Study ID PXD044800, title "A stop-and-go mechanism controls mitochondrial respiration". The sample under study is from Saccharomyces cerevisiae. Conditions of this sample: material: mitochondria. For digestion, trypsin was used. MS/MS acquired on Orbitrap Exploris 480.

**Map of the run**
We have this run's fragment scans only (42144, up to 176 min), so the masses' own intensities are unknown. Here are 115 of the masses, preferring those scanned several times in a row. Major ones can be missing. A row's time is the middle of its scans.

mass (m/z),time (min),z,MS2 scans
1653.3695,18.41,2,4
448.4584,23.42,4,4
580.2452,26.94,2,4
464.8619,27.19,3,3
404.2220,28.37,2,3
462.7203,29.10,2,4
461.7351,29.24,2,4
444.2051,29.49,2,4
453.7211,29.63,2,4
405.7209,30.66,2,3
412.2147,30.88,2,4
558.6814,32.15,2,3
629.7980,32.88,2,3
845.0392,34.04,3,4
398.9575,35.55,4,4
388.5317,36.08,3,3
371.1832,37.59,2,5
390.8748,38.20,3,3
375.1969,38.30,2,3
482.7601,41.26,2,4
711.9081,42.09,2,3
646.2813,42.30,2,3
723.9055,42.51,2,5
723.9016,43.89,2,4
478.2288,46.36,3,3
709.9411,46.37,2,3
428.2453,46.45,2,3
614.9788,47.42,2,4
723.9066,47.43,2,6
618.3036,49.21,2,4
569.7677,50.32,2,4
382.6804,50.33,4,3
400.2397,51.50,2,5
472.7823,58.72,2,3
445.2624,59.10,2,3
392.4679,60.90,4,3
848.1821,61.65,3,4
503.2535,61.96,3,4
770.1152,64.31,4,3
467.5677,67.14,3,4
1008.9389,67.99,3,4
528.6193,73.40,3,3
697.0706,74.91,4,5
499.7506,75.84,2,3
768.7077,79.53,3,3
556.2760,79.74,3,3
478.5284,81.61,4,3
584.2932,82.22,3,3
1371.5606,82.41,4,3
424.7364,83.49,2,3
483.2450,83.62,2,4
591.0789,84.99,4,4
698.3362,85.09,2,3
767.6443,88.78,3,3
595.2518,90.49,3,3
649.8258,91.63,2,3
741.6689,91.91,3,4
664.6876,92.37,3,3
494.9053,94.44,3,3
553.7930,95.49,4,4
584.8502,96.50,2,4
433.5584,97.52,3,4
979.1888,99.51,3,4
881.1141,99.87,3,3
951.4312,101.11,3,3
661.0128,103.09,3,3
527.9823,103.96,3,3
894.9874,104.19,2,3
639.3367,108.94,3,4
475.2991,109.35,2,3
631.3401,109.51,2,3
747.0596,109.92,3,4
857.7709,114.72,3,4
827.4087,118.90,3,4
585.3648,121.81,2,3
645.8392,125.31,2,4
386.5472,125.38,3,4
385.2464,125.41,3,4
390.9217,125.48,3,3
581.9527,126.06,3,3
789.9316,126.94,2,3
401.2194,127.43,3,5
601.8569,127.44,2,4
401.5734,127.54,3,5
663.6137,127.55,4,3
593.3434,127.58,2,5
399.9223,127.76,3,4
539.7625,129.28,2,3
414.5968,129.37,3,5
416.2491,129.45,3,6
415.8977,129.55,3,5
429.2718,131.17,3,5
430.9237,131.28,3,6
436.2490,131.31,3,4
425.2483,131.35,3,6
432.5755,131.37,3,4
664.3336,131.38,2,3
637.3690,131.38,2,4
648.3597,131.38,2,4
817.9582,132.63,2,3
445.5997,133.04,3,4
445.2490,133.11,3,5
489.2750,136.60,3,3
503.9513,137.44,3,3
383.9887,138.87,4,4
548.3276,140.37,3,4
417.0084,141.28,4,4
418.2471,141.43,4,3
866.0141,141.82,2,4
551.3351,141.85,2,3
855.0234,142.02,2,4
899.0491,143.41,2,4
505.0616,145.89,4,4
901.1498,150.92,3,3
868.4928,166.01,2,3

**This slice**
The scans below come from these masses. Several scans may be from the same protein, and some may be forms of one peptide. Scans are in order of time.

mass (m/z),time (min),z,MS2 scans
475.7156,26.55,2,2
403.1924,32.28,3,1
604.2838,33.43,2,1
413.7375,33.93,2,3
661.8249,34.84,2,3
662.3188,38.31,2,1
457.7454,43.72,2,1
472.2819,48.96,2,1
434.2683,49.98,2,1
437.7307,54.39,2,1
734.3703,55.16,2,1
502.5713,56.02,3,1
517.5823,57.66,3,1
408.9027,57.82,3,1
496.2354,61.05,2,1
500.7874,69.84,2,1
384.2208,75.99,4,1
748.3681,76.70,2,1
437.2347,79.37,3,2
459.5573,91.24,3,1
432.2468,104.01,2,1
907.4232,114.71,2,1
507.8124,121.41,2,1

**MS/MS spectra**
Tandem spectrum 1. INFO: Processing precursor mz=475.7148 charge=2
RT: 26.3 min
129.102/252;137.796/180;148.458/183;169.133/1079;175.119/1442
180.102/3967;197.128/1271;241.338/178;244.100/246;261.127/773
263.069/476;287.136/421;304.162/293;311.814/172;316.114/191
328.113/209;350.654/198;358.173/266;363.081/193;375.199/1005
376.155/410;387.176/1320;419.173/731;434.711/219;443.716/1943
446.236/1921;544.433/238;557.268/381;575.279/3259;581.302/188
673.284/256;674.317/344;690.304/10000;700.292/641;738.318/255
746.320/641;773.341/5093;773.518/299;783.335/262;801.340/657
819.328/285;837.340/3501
Annotated peaks:
  175.119 y1
  197.128 b2-CH4SO
  261.127 b2
  263.069 internal M[Oxidation]D
  287.136 y2-NH3
  304.162 y2
  316.114 internal DEA
  358.173 y3-NH3
  375.199 y3
  376.155 b3
  387.176 y7-CH4SO^2
  419.173 y7^2
  443.716 precursor-CH4SO^2
  446.236 y4
  557.268 y5-H2O
  575.279 y5
  673.284 y6-NH3
  690.304 y6
  773.341 y7-CH4SO
  819.328 y7-H2O
  837.340 y7
ID: IM[Oxidation]DEAAER
Confidence in the match: 0.99
Source protein: Uncharacterized protein YBR255C-A (YBR255C-A, Q3E776)

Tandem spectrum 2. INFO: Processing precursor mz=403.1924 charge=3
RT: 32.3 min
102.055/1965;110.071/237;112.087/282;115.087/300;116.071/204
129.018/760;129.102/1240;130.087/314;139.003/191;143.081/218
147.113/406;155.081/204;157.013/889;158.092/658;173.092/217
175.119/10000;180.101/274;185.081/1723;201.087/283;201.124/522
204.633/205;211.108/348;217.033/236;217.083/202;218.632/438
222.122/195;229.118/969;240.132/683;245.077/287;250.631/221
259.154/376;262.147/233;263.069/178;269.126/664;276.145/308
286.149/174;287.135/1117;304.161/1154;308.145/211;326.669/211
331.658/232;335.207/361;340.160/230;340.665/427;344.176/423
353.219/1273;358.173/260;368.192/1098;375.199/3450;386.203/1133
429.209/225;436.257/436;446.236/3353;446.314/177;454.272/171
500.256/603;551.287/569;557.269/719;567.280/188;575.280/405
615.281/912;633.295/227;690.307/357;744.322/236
Relative to scan 1, the neutral mass is about 257.14 Da heavier. Recurring here: that scan's y1, y2, y3, y4, y5 and y6. Shifted by that mass: that scan's b3 to 633.295 (b5 here).
Annotated peaks:
  102.055 a1
  112.087 Imm-R-NH3
  115.087 internal AA-CO
  143.081 internal AA
  158.092 y1-NH3
  173.092 internal EA-CO
  175.119 y1
  201.087 internal EA
  217.083 internal DE-CO
  240.132 b2-H2O
  245.077 internal DE
  250.631 b4-H2O^2
  263.069 internal M[Oxidation]D
  286.149 y2-H2O
  287.135 y2-NH3
  304.161 y2
  308.145 b5-H2O^2
  353.219 b3-H2O
  358.173 y3-NH3
  375.199 y3
  429.209 y4-NH3
  446.236 y4
  500.256 b4-H2O
  557.269 y5-H2O
  575.280 y5
  615.281 b5-H2O
  633.295 b5
  690.307 y6
  744.322 b6-H2O
ID: EKIM[Oxidation]DEAAER
Confidence in the match: 0.99
Source protein: Uncharacterized protein YBR255C-A (YBR255C-A, Q3E776)

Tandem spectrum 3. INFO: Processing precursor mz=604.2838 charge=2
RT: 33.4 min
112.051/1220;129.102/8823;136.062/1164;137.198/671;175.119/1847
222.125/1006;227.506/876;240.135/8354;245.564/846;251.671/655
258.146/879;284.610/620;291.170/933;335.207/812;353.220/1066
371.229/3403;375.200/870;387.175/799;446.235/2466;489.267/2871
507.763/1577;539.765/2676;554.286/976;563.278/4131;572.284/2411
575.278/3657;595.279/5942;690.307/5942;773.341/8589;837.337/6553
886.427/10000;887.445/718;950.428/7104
The same neutral mass as scan 2, in a different charge state. The peaks in common include scan 2's y1, y3, y4, y5 and y6.
Annotated peaks:
  175.119 y1
  240.135 b2-H2O
  258.146 b2
  353.220 b3-H2O
  371.229 b3
  375.200 y3
  446.235 y4
  507.763 y9-CH4SO^2
  539.765 y9^2
  572.284 precursor-CH4SO^2
  575.278 y5
  595.279 precursor-H2O^2
  690.307 y6
  773.341 y7-CH4SO
  837.337 y7
  886.427 y8-CH4SO
  950.428 y8
ID: EKIM[Oxidation]DEAAER
Confidence in the match: 0.99
Source protein: Uncharacterized protein YBR255C-A (YBR255C-A, Q3E776)

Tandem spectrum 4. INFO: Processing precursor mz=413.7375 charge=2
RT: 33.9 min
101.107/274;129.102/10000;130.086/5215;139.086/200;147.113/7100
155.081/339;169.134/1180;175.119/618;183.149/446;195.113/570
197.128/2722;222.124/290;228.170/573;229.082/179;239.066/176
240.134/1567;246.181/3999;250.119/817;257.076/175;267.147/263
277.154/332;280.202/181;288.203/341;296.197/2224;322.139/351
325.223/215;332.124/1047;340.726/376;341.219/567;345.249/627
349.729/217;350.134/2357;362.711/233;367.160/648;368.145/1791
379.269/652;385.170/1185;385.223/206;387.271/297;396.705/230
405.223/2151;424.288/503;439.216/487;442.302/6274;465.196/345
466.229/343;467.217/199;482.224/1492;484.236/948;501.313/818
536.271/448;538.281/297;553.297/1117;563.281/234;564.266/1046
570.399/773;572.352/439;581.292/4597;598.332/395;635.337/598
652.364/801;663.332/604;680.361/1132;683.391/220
Annotated peaks:
  101.107 Imm-K
  129.102 y1-H2O
  130.086 y1-NH3
  147.113 y1
  228.170 y2-H2O
  246.181 y2
  325.223 y3-H2O
  341.219 a3
  405.223 precursor-NH3^2
  466.229 b4-H2O
  467.217 b4-NH3
  484.236 b4
  553.297 a5
  563.281 b5-H2O
  564.266 b5-NH3
  581.292 b5
  652.364 a6
  663.332 b6-NH3
  680.361 b6
ID: [Formyl]-IINDPVK
Confidence in the match: 0.80
Source protein: Ribosome assembly protein RSM22, mitochondrial (RSM22, P36056), if the peptide is right

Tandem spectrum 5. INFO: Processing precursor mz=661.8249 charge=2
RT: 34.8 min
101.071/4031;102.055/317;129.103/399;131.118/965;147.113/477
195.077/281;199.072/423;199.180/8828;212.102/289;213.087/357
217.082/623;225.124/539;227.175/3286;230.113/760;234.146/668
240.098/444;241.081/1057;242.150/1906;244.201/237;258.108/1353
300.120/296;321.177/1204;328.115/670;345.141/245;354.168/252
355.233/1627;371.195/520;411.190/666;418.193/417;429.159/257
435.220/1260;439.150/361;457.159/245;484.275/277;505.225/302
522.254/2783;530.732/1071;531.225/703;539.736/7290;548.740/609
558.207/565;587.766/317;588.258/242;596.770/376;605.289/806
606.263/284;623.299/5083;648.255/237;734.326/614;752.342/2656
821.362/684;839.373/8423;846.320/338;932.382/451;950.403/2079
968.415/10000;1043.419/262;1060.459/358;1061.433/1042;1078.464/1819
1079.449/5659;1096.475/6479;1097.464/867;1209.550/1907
Annotated peaks:
  101.071 Imm-Q
  102.055 Imm-E
  129.103 y1-H2O
  147.113 y1
  199.072 internal ES-H2O
  199.180 a2
  217.082 internal ES
  227.175 b2
  230.113 internal QE-CO
  234.146 y2
  240.098 internal QE-H2O
  242.150 internal LQ
  258.108 internal QE
  321.177 y3
  345.141 internal QES
  355.233 b3
  371.195 internal LQE
  411.190 y8-H2O^2
  418.193 y4-NH3
  435.220 y4
  484.275 b4
  505.225 y5-NH3
  522.254 y5
  539.736 y10-H2O^2
  548.740 y10^2
  596.770 y11-NH3^2
  605.289 y11^2
  623.299 y6
  734.326 y7-H2O
  752.342 y7
  821.362 y8-H2O
  839.373 y8
  950.403 y9-H2O
  968.415 y9
  1078.464 y10-H2O
  1079.449 y10-NH3
  1096.475 y10
  1209.550 y11
ID: ILQESETSNSSK
Confidence in the match: 0.99
Source protein: MIOREX complex component 9 (MRX9, Q07349)

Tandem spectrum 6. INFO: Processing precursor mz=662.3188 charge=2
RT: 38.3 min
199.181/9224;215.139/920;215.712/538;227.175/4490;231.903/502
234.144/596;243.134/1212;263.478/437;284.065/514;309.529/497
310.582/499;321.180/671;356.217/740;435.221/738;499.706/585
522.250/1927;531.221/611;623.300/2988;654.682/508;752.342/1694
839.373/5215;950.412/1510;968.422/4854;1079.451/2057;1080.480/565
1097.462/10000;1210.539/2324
Against scan 5, the neutral mass is about 0.99 Da heavier. Recurring here: that scan's y2, y3, y4, y5, y6, y7, y8 and y9. Moved by the same mass: that scan's b3 to 356.217, y10 to 1097.462, y11 to 1210.539.
Annotated peaks:
  199.181 a2
  215.139 internal LQ[Deamidated]-CO
  227.175 b2
  234.144 y2
  243.134 internal LQ[Deamidated]
  321.180 y3
  356.217 b3
  435.221 y4
  522.250 y5
  623.300 y6
  752.342 y7
  839.373 y8
  950.412 y9-H2O
  968.422 y9
  1079.451 y10-H2O
  1097.462 y10
  1210.539 y11
ID: ILQ[Deamidated]ESETSNSSK
Confidence in the match: 0.99
Source protein: MIOREX complex component 9 (MRX9, Q07349)

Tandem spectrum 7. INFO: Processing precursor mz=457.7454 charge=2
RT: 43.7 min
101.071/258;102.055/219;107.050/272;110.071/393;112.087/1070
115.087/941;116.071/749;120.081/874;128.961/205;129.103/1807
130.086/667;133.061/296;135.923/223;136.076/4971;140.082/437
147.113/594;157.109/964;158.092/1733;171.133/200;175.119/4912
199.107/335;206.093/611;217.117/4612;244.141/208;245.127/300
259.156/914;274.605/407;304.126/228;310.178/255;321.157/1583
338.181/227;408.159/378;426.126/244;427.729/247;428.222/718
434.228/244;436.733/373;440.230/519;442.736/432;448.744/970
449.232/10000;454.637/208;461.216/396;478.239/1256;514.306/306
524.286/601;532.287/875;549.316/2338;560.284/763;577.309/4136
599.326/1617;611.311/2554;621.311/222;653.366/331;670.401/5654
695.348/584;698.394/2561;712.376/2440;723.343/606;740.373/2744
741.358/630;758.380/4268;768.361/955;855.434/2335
Annotated peaks:
  112.087 Imm-R-NH3
  120.081 Imm-F
  136.076 Imm-Y
  157.109 y1-H2O
  158.092 y1-NH3
  175.119 y1
  321.157 y2-NH3
  338.181 y2
  448.744 precursor-H2O^2
  449.232 precursor-NH3^2
  461.216 b4-NH3
  478.239 b4
  524.286 y4
  549.316 a5
  560.284 b5-NH3
  577.309 b5
  611.311 y5
  712.376 a6
  723.343 b6-NH3
  740.373 b6
  741.358 y6-NH3
  758.380 y6
ID: RFSSVYR
Confidence in the match: 0.99
Source protein: Uncharacterized protein YBR255C-A (YBR255C-A, Q3E776)

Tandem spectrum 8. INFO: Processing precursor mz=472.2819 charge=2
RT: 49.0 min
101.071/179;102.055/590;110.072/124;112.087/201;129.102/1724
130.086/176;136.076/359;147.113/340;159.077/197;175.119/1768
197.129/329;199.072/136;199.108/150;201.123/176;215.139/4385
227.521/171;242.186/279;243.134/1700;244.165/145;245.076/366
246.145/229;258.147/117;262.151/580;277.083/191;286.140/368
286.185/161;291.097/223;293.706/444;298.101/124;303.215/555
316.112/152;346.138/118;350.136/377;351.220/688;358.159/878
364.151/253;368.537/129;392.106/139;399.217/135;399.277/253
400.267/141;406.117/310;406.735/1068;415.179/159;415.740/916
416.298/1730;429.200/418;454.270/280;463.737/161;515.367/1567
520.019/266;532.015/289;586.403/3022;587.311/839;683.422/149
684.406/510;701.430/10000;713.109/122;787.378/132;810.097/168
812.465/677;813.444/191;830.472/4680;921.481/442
Annotated peaks:
  102.055 Imm-E
  112.087 Imm-R-NH3
  129.102 y1-H2O
  130.086 y1-NH3
  147.113 y1
  215.139 a2
  242.186 y2-H2O
  243.134 b2
  286.140 internal EK[Formyl]
  351.220 y5^2
  406.735 y6-H2O^2
  415.179 internal EK[Formyl]E
  415.740 y6^2
  416.298 y3
  683.422 y5-H2O
  684.406 y5-NH3
  701.430 y5
  812.465 y6-H2O
  813.444 y6-NH3
  830.472 y6
ID: LEK[Formyl]ERIK
Confidence in the match: 0.90
Source protein: Ribosome assembly protein RSM22, mitochondrial (RSM22, P36056)

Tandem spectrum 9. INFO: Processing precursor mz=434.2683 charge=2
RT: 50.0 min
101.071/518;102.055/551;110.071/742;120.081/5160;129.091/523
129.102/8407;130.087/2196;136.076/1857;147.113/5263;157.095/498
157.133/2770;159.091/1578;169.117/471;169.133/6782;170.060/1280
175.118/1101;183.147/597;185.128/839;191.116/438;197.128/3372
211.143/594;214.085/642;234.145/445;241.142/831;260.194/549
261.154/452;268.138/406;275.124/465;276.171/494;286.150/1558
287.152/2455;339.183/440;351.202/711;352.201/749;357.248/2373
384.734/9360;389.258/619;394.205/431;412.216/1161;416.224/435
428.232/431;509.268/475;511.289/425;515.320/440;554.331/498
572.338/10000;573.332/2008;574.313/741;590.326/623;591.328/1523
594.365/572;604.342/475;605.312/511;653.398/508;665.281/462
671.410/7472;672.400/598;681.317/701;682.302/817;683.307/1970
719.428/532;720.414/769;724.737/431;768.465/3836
Annotated peaks:
  129.102 y1-H2O
  130.087 y1-NH3
  147.113 y1
  157.095 internal VG
  169.133 a2
  183.147 internal PI-CO
  197.128 b2
  211.143 internal PI
  260.194 y2
  357.248 y3
  384.734 y8^2
  412.216 internal PVGGT
  509.268 internal PVGGTP
  511.289 b6
  515.320 y5
  554.331 y6-H2O
  572.338 y6
  590.326 b7-H2O
  653.398 y7-H2O
  671.410 y7
  768.465 y8
ID: VPVGGTPIK
Confidence in the match: 0.99
Source protein: Protein SCO1, mitochondrial (SCO1, P23833)

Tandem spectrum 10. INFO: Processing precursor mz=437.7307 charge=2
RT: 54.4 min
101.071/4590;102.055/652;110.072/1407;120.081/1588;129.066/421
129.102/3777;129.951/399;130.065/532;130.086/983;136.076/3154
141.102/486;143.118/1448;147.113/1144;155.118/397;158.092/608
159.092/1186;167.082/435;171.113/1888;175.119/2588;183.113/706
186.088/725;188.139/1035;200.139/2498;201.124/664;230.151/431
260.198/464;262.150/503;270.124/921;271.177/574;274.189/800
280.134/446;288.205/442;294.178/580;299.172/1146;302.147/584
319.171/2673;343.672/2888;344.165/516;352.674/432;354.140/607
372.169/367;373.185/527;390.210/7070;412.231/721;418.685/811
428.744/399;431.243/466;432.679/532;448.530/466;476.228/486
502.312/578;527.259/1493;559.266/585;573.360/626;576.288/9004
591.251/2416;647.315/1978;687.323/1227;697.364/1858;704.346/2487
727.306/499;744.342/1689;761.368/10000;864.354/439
Annotated peaks:
  101.071 Imm-Q
  129.066 internal AG
  143.118 a2
  158.092 y1-NH3
  159.092 Imm-W
  171.113 b2
  175.119 y1
  186.088 internal GQ
  262.150 y2
  271.177 a3
  280.134 y5-NH3^2
  299.172 b3
  302.147 y3-NH3
  319.171 y3
  343.672 y6-H2O^2
  344.165 y6-NH3^2
  352.674 y6^2
  373.185 y4-NH3
  390.210 y4
  559.266 y5-NH3
  576.288 y5
  687.323 y6-NH3
  704.346 y6
  744.342 y7-NH3
  761.368 y7
ID: LGQWAGSR
Confidence in the match: 0.99
Source protein: ABC1 family protein YPL109C, mitochondrial (YPL109C, Q02981)

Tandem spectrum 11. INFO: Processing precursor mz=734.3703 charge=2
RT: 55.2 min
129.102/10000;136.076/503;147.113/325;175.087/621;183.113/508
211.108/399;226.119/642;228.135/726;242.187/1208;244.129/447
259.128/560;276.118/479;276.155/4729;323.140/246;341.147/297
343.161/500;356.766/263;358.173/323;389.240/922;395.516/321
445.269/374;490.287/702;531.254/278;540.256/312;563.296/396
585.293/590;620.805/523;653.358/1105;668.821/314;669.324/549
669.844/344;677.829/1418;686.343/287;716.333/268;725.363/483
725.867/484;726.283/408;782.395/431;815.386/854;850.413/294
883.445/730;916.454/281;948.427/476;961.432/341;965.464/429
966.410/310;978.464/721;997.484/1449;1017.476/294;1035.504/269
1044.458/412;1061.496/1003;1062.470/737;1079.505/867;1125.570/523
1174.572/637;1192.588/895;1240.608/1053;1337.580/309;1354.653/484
Annotated peaks:
  136.076 Imm-Y
  211.108 b2-NH3
  228.135 b2
  242.187 internal LK
  244.129 internal DK
  259.128 y2-NH3
  276.155 y2
  343.161 b3
  358.173 internal NDK
  389.240 y3
  490.287 y4
  531.254 b9-H2O^2
  540.256 b9^2
  563.296 y9^2
  585.293 b5
  620.805 y10^2
  653.358 y5
  668.821 y11-H2O^2
  669.324 b6-NH3
  677.829 y11^2
  686.343 b6
  725.363 precursor-H2O^2
  725.867 precursor-NH3^2
  782.395 y6
  815.386 b7
  883.445 y7
  961.432 b8-NH3
  978.464 b8
  997.484 y8
  1061.496 b9-H2O
  1062.470 b9-NH3
  1079.505 b9
  1125.570 y9
  1174.572 b10-H2O
  1192.588 b10
  1240.608 y10
  1354.653 y11
ID: INDKNTEYTLKE
Confidence in the match: 0.99
Source protein: MIOREX complex component 9 (MRX9, Q07349)

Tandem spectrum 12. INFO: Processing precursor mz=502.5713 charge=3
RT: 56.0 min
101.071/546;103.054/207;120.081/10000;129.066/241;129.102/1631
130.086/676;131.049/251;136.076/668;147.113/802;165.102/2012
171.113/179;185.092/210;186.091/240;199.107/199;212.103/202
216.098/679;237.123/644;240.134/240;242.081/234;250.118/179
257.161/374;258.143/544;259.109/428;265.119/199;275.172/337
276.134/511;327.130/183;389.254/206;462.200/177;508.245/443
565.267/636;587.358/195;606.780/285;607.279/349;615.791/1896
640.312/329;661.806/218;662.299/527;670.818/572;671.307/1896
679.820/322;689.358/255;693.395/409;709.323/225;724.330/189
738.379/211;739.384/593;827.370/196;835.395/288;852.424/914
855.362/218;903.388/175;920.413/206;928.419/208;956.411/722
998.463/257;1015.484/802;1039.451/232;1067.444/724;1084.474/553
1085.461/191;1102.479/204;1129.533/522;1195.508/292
Annotated peaks:
  101.071 Imm-Q
  120.081 Imm-F
  129.102 y1-H2O
  130.086 y1-NH3
  136.076 Imm-Y
  147.113 y1
  216.098 internal TN
  257.161 y2-H2O
  258.143 y2-NH3
  259.109 b2-NH3
  275.172 y2
  276.134 b2
  508.245 y7^2
  565.267 y8^2
  606.780 y9-H2O^2
  607.279 y9-H2O^2 M+1
  615.791 y9^2
  670.818 y10-H2O^2
  679.820 y10^2
  689.358 y5
  835.395 y6-NH3
  852.424 y6
  998.463 y7-NH3
  1015.484 y7
  1085.461 b8-NH3
  1129.533 y8
ID: FQTNYYREEQK
Confidence in the match: 0.99
Source protein: Uncharacterized protein YBR255C-A (YBR255C-A, Q3E776)
Further peaks fit a co-eluting peptide: KIFPTPNGEM[Oxidation]TQK (3+), giving b3 389.254, b5 587.358, y6 709.323, y8 920.413

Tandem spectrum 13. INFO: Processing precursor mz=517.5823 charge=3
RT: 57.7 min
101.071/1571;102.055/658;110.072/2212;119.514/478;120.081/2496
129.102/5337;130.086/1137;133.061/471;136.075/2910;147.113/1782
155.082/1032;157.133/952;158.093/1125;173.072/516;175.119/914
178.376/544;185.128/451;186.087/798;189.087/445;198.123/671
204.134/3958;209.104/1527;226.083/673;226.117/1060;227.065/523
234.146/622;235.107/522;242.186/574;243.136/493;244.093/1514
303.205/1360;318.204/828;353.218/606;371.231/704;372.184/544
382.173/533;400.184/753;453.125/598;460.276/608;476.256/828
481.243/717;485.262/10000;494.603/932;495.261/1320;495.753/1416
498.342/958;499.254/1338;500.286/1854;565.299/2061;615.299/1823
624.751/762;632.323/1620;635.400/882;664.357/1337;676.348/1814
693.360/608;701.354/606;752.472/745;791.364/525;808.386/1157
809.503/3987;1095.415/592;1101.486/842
Annotated peaks:
  101.071 Imm-Q
  102.055 Imm-E
  120.081 Imm-F
  129.102 y1-H2O
  130.086 y1-NH3
  147.113 y1
  204.134 y2
  242.186 b2
  303.205 y3
  353.218 b3-H2O
  371.231 b3
  372.184 b6^2
  565.299 y5
  615.299 b5
  693.360 y6
  791.364 y7-NH3
  808.386 y7
  1101.486 b9
ID: KIEEDQDQDFVGK
Confidence in the match: 0.99
Source protein: ABC1 family protein YPL109C, mitochondrial (YPL109C, Q02981)

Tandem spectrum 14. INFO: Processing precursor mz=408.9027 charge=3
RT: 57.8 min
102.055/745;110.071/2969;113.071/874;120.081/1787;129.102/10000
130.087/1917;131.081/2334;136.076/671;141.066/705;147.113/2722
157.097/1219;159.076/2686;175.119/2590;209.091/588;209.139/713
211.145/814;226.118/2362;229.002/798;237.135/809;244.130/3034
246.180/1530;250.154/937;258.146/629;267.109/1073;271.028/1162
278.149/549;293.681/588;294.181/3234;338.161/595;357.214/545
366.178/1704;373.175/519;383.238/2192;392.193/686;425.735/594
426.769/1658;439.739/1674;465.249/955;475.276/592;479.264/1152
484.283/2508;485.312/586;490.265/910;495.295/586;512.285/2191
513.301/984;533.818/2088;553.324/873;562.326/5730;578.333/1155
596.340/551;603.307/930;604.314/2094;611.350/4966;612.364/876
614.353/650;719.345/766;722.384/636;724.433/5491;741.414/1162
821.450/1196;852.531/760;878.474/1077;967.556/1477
Annotated peaks:
  102.055 Imm-E
  110.071 Imm-H
  129.102 y1-H2O
  130.087 y1-NH3
  131.081 a2
  141.066 b2-H2O
  147.113 y1
  157.097 internal GV
  159.076 b2
  209.139 internal HV-CO
  237.135 internal HV
  244.130 internal DK
  246.180 y2
  258.146 b3
  267.109 internal EH
  357.214 b7^2
  366.178 internal VEH
  373.175 b4
  383.238 y3
  426.769 y7^2
  465.249 internal VEHV
  475.276 y8-H2O^2
  479.264 internal IVEH
  484.283 y8^2
  490.265 b9^2
  512.285 y4
  533.818 y9^2
  553.324 y10-H2O^2
  562.326 y10^2
  596.340 b6-H2O
  611.350 y5
  614.353 b6
  724.433 y6
  852.531 y7
  967.556 y8
ID: TGVDKIVEHVK
Confidence in the match: 0.99
Source protein: Protein SCO1, mitochondrial (SCO1, P23833)

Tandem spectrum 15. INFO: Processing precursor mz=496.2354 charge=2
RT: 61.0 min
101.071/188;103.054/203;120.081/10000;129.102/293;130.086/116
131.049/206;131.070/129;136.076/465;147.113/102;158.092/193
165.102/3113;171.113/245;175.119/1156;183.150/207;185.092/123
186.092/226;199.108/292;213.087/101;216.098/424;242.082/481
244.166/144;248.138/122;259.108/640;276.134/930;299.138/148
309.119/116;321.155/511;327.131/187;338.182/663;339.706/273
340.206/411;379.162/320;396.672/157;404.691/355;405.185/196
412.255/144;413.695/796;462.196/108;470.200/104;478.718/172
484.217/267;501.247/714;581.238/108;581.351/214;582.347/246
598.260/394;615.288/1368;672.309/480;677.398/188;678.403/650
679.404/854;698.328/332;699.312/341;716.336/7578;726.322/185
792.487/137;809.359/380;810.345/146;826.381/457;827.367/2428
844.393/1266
Against scan 12, this peptide measures about 514.24 Da lighter. Recurring here: that scan's b2. Shifted by that mass: that scan's y5 to 175.119 (y1 here), y6 to 338.182 (y2 here), y7 to 501.247 (y3 here), y8 to 615.288 (y4 here).
Annotated peaks:
  101.071 Imm-Q
  120.081 Imm-F
  136.076 Imm-Y
  158.092 y1-NH3
  175.119 y1
  216.098 internal TN
  248.138 a2
  259.108 b2-NH3
  276.134 b2
  299.138 internal YY-CO
  321.155 y2-NH3
  327.131 internal YY
  338.182 y2
  379.162 internal TNY
  413.695 y6-H2O^2
  484.217 y3-NH3
  501.247 y3
  598.260 y4-NH3
  615.288 y4
  698.328 y5-H2O
  699.312 y5-NH3
  716.336 y5
  826.381 y6-H2O
  827.367 y6-NH3
  844.393 y6
ID: FQTNYYR
Confidence in the match: 0.99
Source protein: Uncharacterized protein YBR255C-A (YBR255C-A, Q3E776)

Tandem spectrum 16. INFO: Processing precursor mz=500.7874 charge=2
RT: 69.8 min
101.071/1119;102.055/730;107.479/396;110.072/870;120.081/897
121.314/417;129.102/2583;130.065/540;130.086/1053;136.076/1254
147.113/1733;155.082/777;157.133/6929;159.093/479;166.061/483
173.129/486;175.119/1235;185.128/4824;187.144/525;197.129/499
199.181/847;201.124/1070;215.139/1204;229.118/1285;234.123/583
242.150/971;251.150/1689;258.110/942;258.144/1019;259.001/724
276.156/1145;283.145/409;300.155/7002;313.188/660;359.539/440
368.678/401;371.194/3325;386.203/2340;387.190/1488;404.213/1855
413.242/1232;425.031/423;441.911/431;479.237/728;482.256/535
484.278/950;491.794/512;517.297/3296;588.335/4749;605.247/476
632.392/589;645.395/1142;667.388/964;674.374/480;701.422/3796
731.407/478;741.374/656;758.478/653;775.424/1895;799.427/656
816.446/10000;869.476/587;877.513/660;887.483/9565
Annotated peaks:
  101.071 Imm-Q
  102.055 Imm-E
  129.102 y1-H2O
  130.086 y1-NH3
  147.113 y1
  157.133 a2
  185.128 b2
  201.124 internal DL-CO
  229.118 internal DL
  242.150 internal LQ
  258.110 internal QE
  258.144 y2-H2O
  276.156 y2
  300.155 b3
  313.188 internal ALQ
  371.194 internal LQE
  386.203 y3-H2O
  387.190 y3-NH3
  404.213 y3
  413.242 b4
  484.278 b5
  517.297 y4
  588.335 y5
  701.422 y6
  799.427 y7-NH3
  816.446 y7
  869.476 y8-H2O
  887.483 y8
ID: IADLALQEK
Confidence in the match: 0.99
Source protein: ATPase expression protein 2, mitochondrial (AEP2, P22136)

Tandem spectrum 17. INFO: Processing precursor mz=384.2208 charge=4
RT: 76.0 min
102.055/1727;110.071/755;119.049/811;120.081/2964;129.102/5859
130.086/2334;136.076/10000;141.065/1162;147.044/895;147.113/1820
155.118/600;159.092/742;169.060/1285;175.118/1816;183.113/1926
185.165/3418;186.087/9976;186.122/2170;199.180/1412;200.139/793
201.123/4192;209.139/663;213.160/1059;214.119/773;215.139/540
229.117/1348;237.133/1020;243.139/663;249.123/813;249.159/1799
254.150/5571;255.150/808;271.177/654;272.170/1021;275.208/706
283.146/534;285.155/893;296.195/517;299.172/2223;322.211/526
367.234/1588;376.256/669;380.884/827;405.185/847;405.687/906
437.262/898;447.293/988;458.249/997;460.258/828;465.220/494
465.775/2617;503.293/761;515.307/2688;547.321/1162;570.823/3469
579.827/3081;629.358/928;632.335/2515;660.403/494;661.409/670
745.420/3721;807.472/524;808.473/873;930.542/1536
Annotated peaks:
  102.055 Imm-E
  136.076 Imm-Y
  175.118 y1
  249.159 a2
  437.262 y7^2
  465.775 y8^2
  503.293 y4
  515.307 y9^2
  570.823 y10-H2O^2
  579.827 y10^2
  629.358 y11^2
  632.335 y5
  745.420 y6
  930.542 y8
ID: YLVEVGKIEEAKR
Confidence in the match: 0.99
Source protein: Probable glucose transporter HXT5 (HXT5, P38695) (or a close relative)

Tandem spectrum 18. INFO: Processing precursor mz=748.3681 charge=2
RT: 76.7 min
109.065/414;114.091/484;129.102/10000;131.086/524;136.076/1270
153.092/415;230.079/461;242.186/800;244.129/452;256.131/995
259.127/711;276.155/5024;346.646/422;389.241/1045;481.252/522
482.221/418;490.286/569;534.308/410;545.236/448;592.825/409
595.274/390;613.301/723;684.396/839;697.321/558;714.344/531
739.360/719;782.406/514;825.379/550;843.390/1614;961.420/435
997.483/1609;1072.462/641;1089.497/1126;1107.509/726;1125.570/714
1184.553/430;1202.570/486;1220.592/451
Against scan 11, the neutral mass is about 28.00 Da heavier. Shared peaks include scan 11's y2, y3, y4, y6, y8 and y9. Moved by the same mass: scan 11's b2 to 256.131, b5 to 613.301, b6 to 714.344, b7 to 843.390, b9 to 1107.509.
Annotated peaks:
  114.091 a1
  136.076 Imm-Y
  230.079 internal ND
  242.186 internal LK
  244.129 internal DK
  256.131 b2
  259.127 y2-NH3
  276.155 y2
  389.241 y3
  481.252 b4-H2O
  482.221 b4-NH3
  490.286 y4
  545.236 b9-H2O^2
  595.274 b5-H2O
  613.301 b5
  697.321 b6-NH3
  714.344 b6
  739.360 precursor-H2O^2
  782.406 y6
  825.379 b7-H2O
  843.390 b7
  997.483 y8
  1089.497 b9-H2O
  1107.509 b9
  1125.570 y9
  1202.570 b10-H2O
  1220.592 b10
ID: [Formyl]-INDKNTEYTLKE
Confidence in the match: 0.85
Source protein: MIOREX complex component 9 (MRX9, Q07349)

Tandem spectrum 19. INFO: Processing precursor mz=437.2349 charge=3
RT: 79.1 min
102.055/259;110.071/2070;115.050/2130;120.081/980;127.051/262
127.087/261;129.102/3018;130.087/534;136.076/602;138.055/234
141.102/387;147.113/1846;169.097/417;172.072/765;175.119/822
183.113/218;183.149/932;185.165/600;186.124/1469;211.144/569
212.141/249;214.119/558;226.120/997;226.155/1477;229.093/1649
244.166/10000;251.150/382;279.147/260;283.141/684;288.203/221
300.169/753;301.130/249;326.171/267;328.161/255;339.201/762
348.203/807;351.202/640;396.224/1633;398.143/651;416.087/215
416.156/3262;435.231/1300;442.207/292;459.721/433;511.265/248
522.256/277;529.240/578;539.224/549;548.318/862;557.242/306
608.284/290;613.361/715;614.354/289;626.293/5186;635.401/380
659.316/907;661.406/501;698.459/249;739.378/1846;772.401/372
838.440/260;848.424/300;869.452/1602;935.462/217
Annotated peaks:
  110.071 Imm-H
  115.050 b2
  129.102 y1-H2O
  130.087 y1-NH3
  136.076 Imm-Y
  147.113 y1
  226.155 y2-H2O
  229.093 b3
  244.166 y2
  300.169 a4
  328.161 b4
  348.203 internal PIH
  416.156 internal HYD
  435.231 y7^2
  511.265 internal PIHY
  522.256 y4
  529.240 internal IHYD
  626.293 internal PIHYD
  659.316 y5
  772.401 y6
  869.452 y7
ID: GGNVLPIHYDPK
Confidence in the match: 0.99
Source protein: Uncharacterized protein YBR255C-A (YBR255C-A, Q3E776)

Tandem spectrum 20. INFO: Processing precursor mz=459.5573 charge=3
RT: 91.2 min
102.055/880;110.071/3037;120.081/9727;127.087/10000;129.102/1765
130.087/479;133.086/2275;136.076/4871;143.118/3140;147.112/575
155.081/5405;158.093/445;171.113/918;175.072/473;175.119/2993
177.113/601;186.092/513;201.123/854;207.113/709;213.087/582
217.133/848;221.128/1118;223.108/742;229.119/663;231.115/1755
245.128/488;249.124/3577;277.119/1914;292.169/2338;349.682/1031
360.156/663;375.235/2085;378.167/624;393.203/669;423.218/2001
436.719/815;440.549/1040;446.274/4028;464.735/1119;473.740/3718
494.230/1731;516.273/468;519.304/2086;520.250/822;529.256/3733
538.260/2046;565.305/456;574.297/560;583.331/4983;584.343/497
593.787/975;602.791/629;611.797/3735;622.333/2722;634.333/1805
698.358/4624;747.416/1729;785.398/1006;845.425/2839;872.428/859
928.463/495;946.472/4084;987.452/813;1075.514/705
Annotated peaks:
  102.055 a1
  120.081 Imm-F
  129.102 y1-H2O
  130.087 y1-NH3
  136.076 Imm-Y
  147.112 y1
  249.124 a2
  277.119 b2
  393.203 y6^2
  436.719 y7^2
  494.230 y8^2
  565.305 y4
  622.333 y5
  785.398 y6
  872.428 y7
  987.452 y8
ID: EFIDSYGFDRK
Confidence in the match: 0.90
Source protein: ATPase expression protein 2, mitochondrial (AEP2, P22136)

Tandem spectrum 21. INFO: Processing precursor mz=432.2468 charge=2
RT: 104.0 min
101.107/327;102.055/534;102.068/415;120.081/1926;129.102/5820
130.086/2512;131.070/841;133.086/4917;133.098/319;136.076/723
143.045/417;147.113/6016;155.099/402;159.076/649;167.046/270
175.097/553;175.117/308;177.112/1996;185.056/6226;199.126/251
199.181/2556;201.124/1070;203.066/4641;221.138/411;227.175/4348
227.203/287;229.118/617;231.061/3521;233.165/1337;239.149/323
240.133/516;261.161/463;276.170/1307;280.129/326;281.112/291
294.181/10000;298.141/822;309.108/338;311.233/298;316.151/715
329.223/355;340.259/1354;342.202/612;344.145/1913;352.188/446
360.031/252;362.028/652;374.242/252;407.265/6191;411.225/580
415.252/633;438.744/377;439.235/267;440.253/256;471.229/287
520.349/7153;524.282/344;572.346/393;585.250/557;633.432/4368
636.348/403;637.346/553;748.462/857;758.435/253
Annotated peaks:
  101.107 Imm-K
  120.081 Imm-F
  129.102 y1-H2O
  130.086 y1-NH3
  147.113 y1
  199.181 internal II-CO
  201.124 internal DI-CO
  203.066 a2
  227.175 internal II
  229.118 internal DI
  231.061 b2
  233.165 internal LF-CO
  261.161 internal LF
  276.170 y2-H2O
  294.181 y2
  316.151 a3
  340.259 internal IIL
  342.202 internal DII
  344.145 b3
  374.242 internal ILF
  407.265 y3
  520.349 y4
  633.432 y5
  748.462 y6
ID: DDIILFK
Confidence in the match: 0.99
Source protein: Mitochondrial inner membrane protease subunit 2 (IMP2, P46972)

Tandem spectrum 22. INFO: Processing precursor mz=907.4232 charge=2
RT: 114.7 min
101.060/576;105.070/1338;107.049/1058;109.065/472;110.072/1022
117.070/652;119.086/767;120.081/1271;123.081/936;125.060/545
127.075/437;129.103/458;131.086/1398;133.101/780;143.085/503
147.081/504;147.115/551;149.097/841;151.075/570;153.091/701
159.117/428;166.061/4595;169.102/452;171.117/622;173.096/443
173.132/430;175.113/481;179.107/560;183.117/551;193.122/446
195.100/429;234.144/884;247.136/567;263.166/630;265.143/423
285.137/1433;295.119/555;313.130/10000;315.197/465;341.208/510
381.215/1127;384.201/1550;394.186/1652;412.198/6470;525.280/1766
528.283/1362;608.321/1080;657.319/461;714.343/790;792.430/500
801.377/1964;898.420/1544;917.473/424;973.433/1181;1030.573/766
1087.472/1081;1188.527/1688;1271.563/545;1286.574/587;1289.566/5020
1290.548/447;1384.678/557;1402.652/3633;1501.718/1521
Annotated peaks:
  110.072 Imm-H
  120.081 Imm-F
  129.103 y1-H2O
  147.115 y1
  166.061 b1
  234.144 y2
  285.137 a2
  295.119 b2-H2O
  313.130 b2
  381.215 y3
  384.201 a3
  394.186 b3-H2O
  412.198 b3
  525.280 b4
  528.283 y4
  608.321 b5-H2O
  657.319 y5
  714.343 y6
  801.377 y7
  898.420 precursor-H2O^2
  973.433 y9
  1087.472 y10
  1188.527 y11
  1271.563 y12-H2O
  1286.574 b12
  1289.566 y12
  1402.652 y13
  1501.718 y14
ID: [Formyl]-HFVITTNGDSGEFFSK
Confidence in the match: 0.90
Source protein: MIOREX complex component 9 (MRX9, Q07349)

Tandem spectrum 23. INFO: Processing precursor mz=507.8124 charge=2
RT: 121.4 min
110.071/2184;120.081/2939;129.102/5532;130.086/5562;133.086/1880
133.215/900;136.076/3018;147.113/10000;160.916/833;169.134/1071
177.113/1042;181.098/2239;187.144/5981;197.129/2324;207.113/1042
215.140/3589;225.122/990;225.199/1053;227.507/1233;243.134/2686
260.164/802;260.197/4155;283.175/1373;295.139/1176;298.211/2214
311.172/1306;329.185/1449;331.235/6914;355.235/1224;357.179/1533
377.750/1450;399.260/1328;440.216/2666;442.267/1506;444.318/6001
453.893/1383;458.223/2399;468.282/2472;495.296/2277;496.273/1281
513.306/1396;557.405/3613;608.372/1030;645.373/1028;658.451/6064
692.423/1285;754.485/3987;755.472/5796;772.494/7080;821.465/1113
Annotated peaks:
  129.102 y1-H2O
  130.086 y1-NH3
  147.113 y1
  215.140 a2
  225.122 b2-H2O
  243.134 b2
  260.197 y2
  298.211 internal IIA
  329.185 a3
  331.235 y3
  357.179 b3
  377.750 y7-H2O^2
  399.260 internal TIIA
  440.216 b4-H2O
  442.267 internal LNTI
  444.318 y4
  458.223 b4
  557.405 y5
  658.451 y6
  754.485 y7-H2O
  755.472 y7-NH3
  772.494 y7
ID: [Formyl]-TLNTIIAIK
Confidence in the match: 0.90
Source protein: MIOREX complex component 9 (MRX9, Q07349)

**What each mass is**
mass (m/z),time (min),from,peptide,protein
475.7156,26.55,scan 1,IM[Oxidation]DEAAER,YBR255C-A
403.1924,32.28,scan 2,EKIM[Oxidation]DEAAER,YBR255C-A
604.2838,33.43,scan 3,EKIM[Oxidation]DEAAER,YBR255C-A
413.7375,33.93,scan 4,[Formyl]-IINDPVK (uncertain),"RSM22, if the peptide is right"
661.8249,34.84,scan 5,ILQESETSNSSK,MRX9
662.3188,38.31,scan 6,ILQ[Deamidated]ESETSNSSK,MRX9
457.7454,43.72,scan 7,RFSSVYR,YBR255C-A
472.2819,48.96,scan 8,LEK[Formyl]ERIK,RSM22
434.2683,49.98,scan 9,VPVGGTPIK,SCO1
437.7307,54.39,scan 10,LGQWAGSR,YPL109C
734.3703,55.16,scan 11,INDKNTEYTLKE,MRX9
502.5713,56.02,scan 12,FQTNYYREEQK,YBR255C-A
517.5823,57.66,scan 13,KIEEDQDQDFVGK,YPL109C
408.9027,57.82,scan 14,TGVDKIVEHVK,SCO1
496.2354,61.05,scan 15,FQTNYYR,YBR255C-A
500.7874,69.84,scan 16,IADLALQEK,AEP2
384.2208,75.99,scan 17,YLVEVGKIEEAKR,HXT5 (or a close relative)
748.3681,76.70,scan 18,[Formyl]-INDKNTEYTLKE,MRX9
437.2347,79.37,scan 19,GGNVLPIHYDPK,YBR255C-A
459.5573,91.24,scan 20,EFIDSYGFDRK,AEP2
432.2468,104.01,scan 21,DDIILFK,IMP2
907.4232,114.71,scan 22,[Formyl]-HFVITTNGDSGEFFSK,MRX9
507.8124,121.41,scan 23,[Formyl]-TLNTIIAIK,MRX9

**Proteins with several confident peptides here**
- Scans 1, 2, 3, 7, 12, 15 and 19: 6 peptides of Uncharacterized protein YBR255C-A (YBR255C-A, Q3E776). These scans cover residues 2-13, 46-52, 82-92 and 95-104 of its 120 residues.
- Scans 5, 6, 11, 18, 22 and 23: 4 peptides of MIOREX complex component 9 (MRX9, Q07349). These scans cover residues 359-379, 388-403 and 409-420 of its 420 residues.
- Scans 9 and 14: 2 peptides of Protein SCO1, mitochondrial (SCO1, P23833). These scans cover residues 51-59 and 264-274 of its 295 residues.
- Scans 10 and 13: 2 peptides of ABC1 family protein YPL109C, mitochondrial (YPL109C, Q02981). These scans cover residues 179-186 and 449-461 of its 657 residues.
- Scans 16 and 20: 2 peptides of ATPase expression protein 2, mitochondrial (AEP2, P22136). These scans cover residues 303-311 and 518-528 of its 580 residues.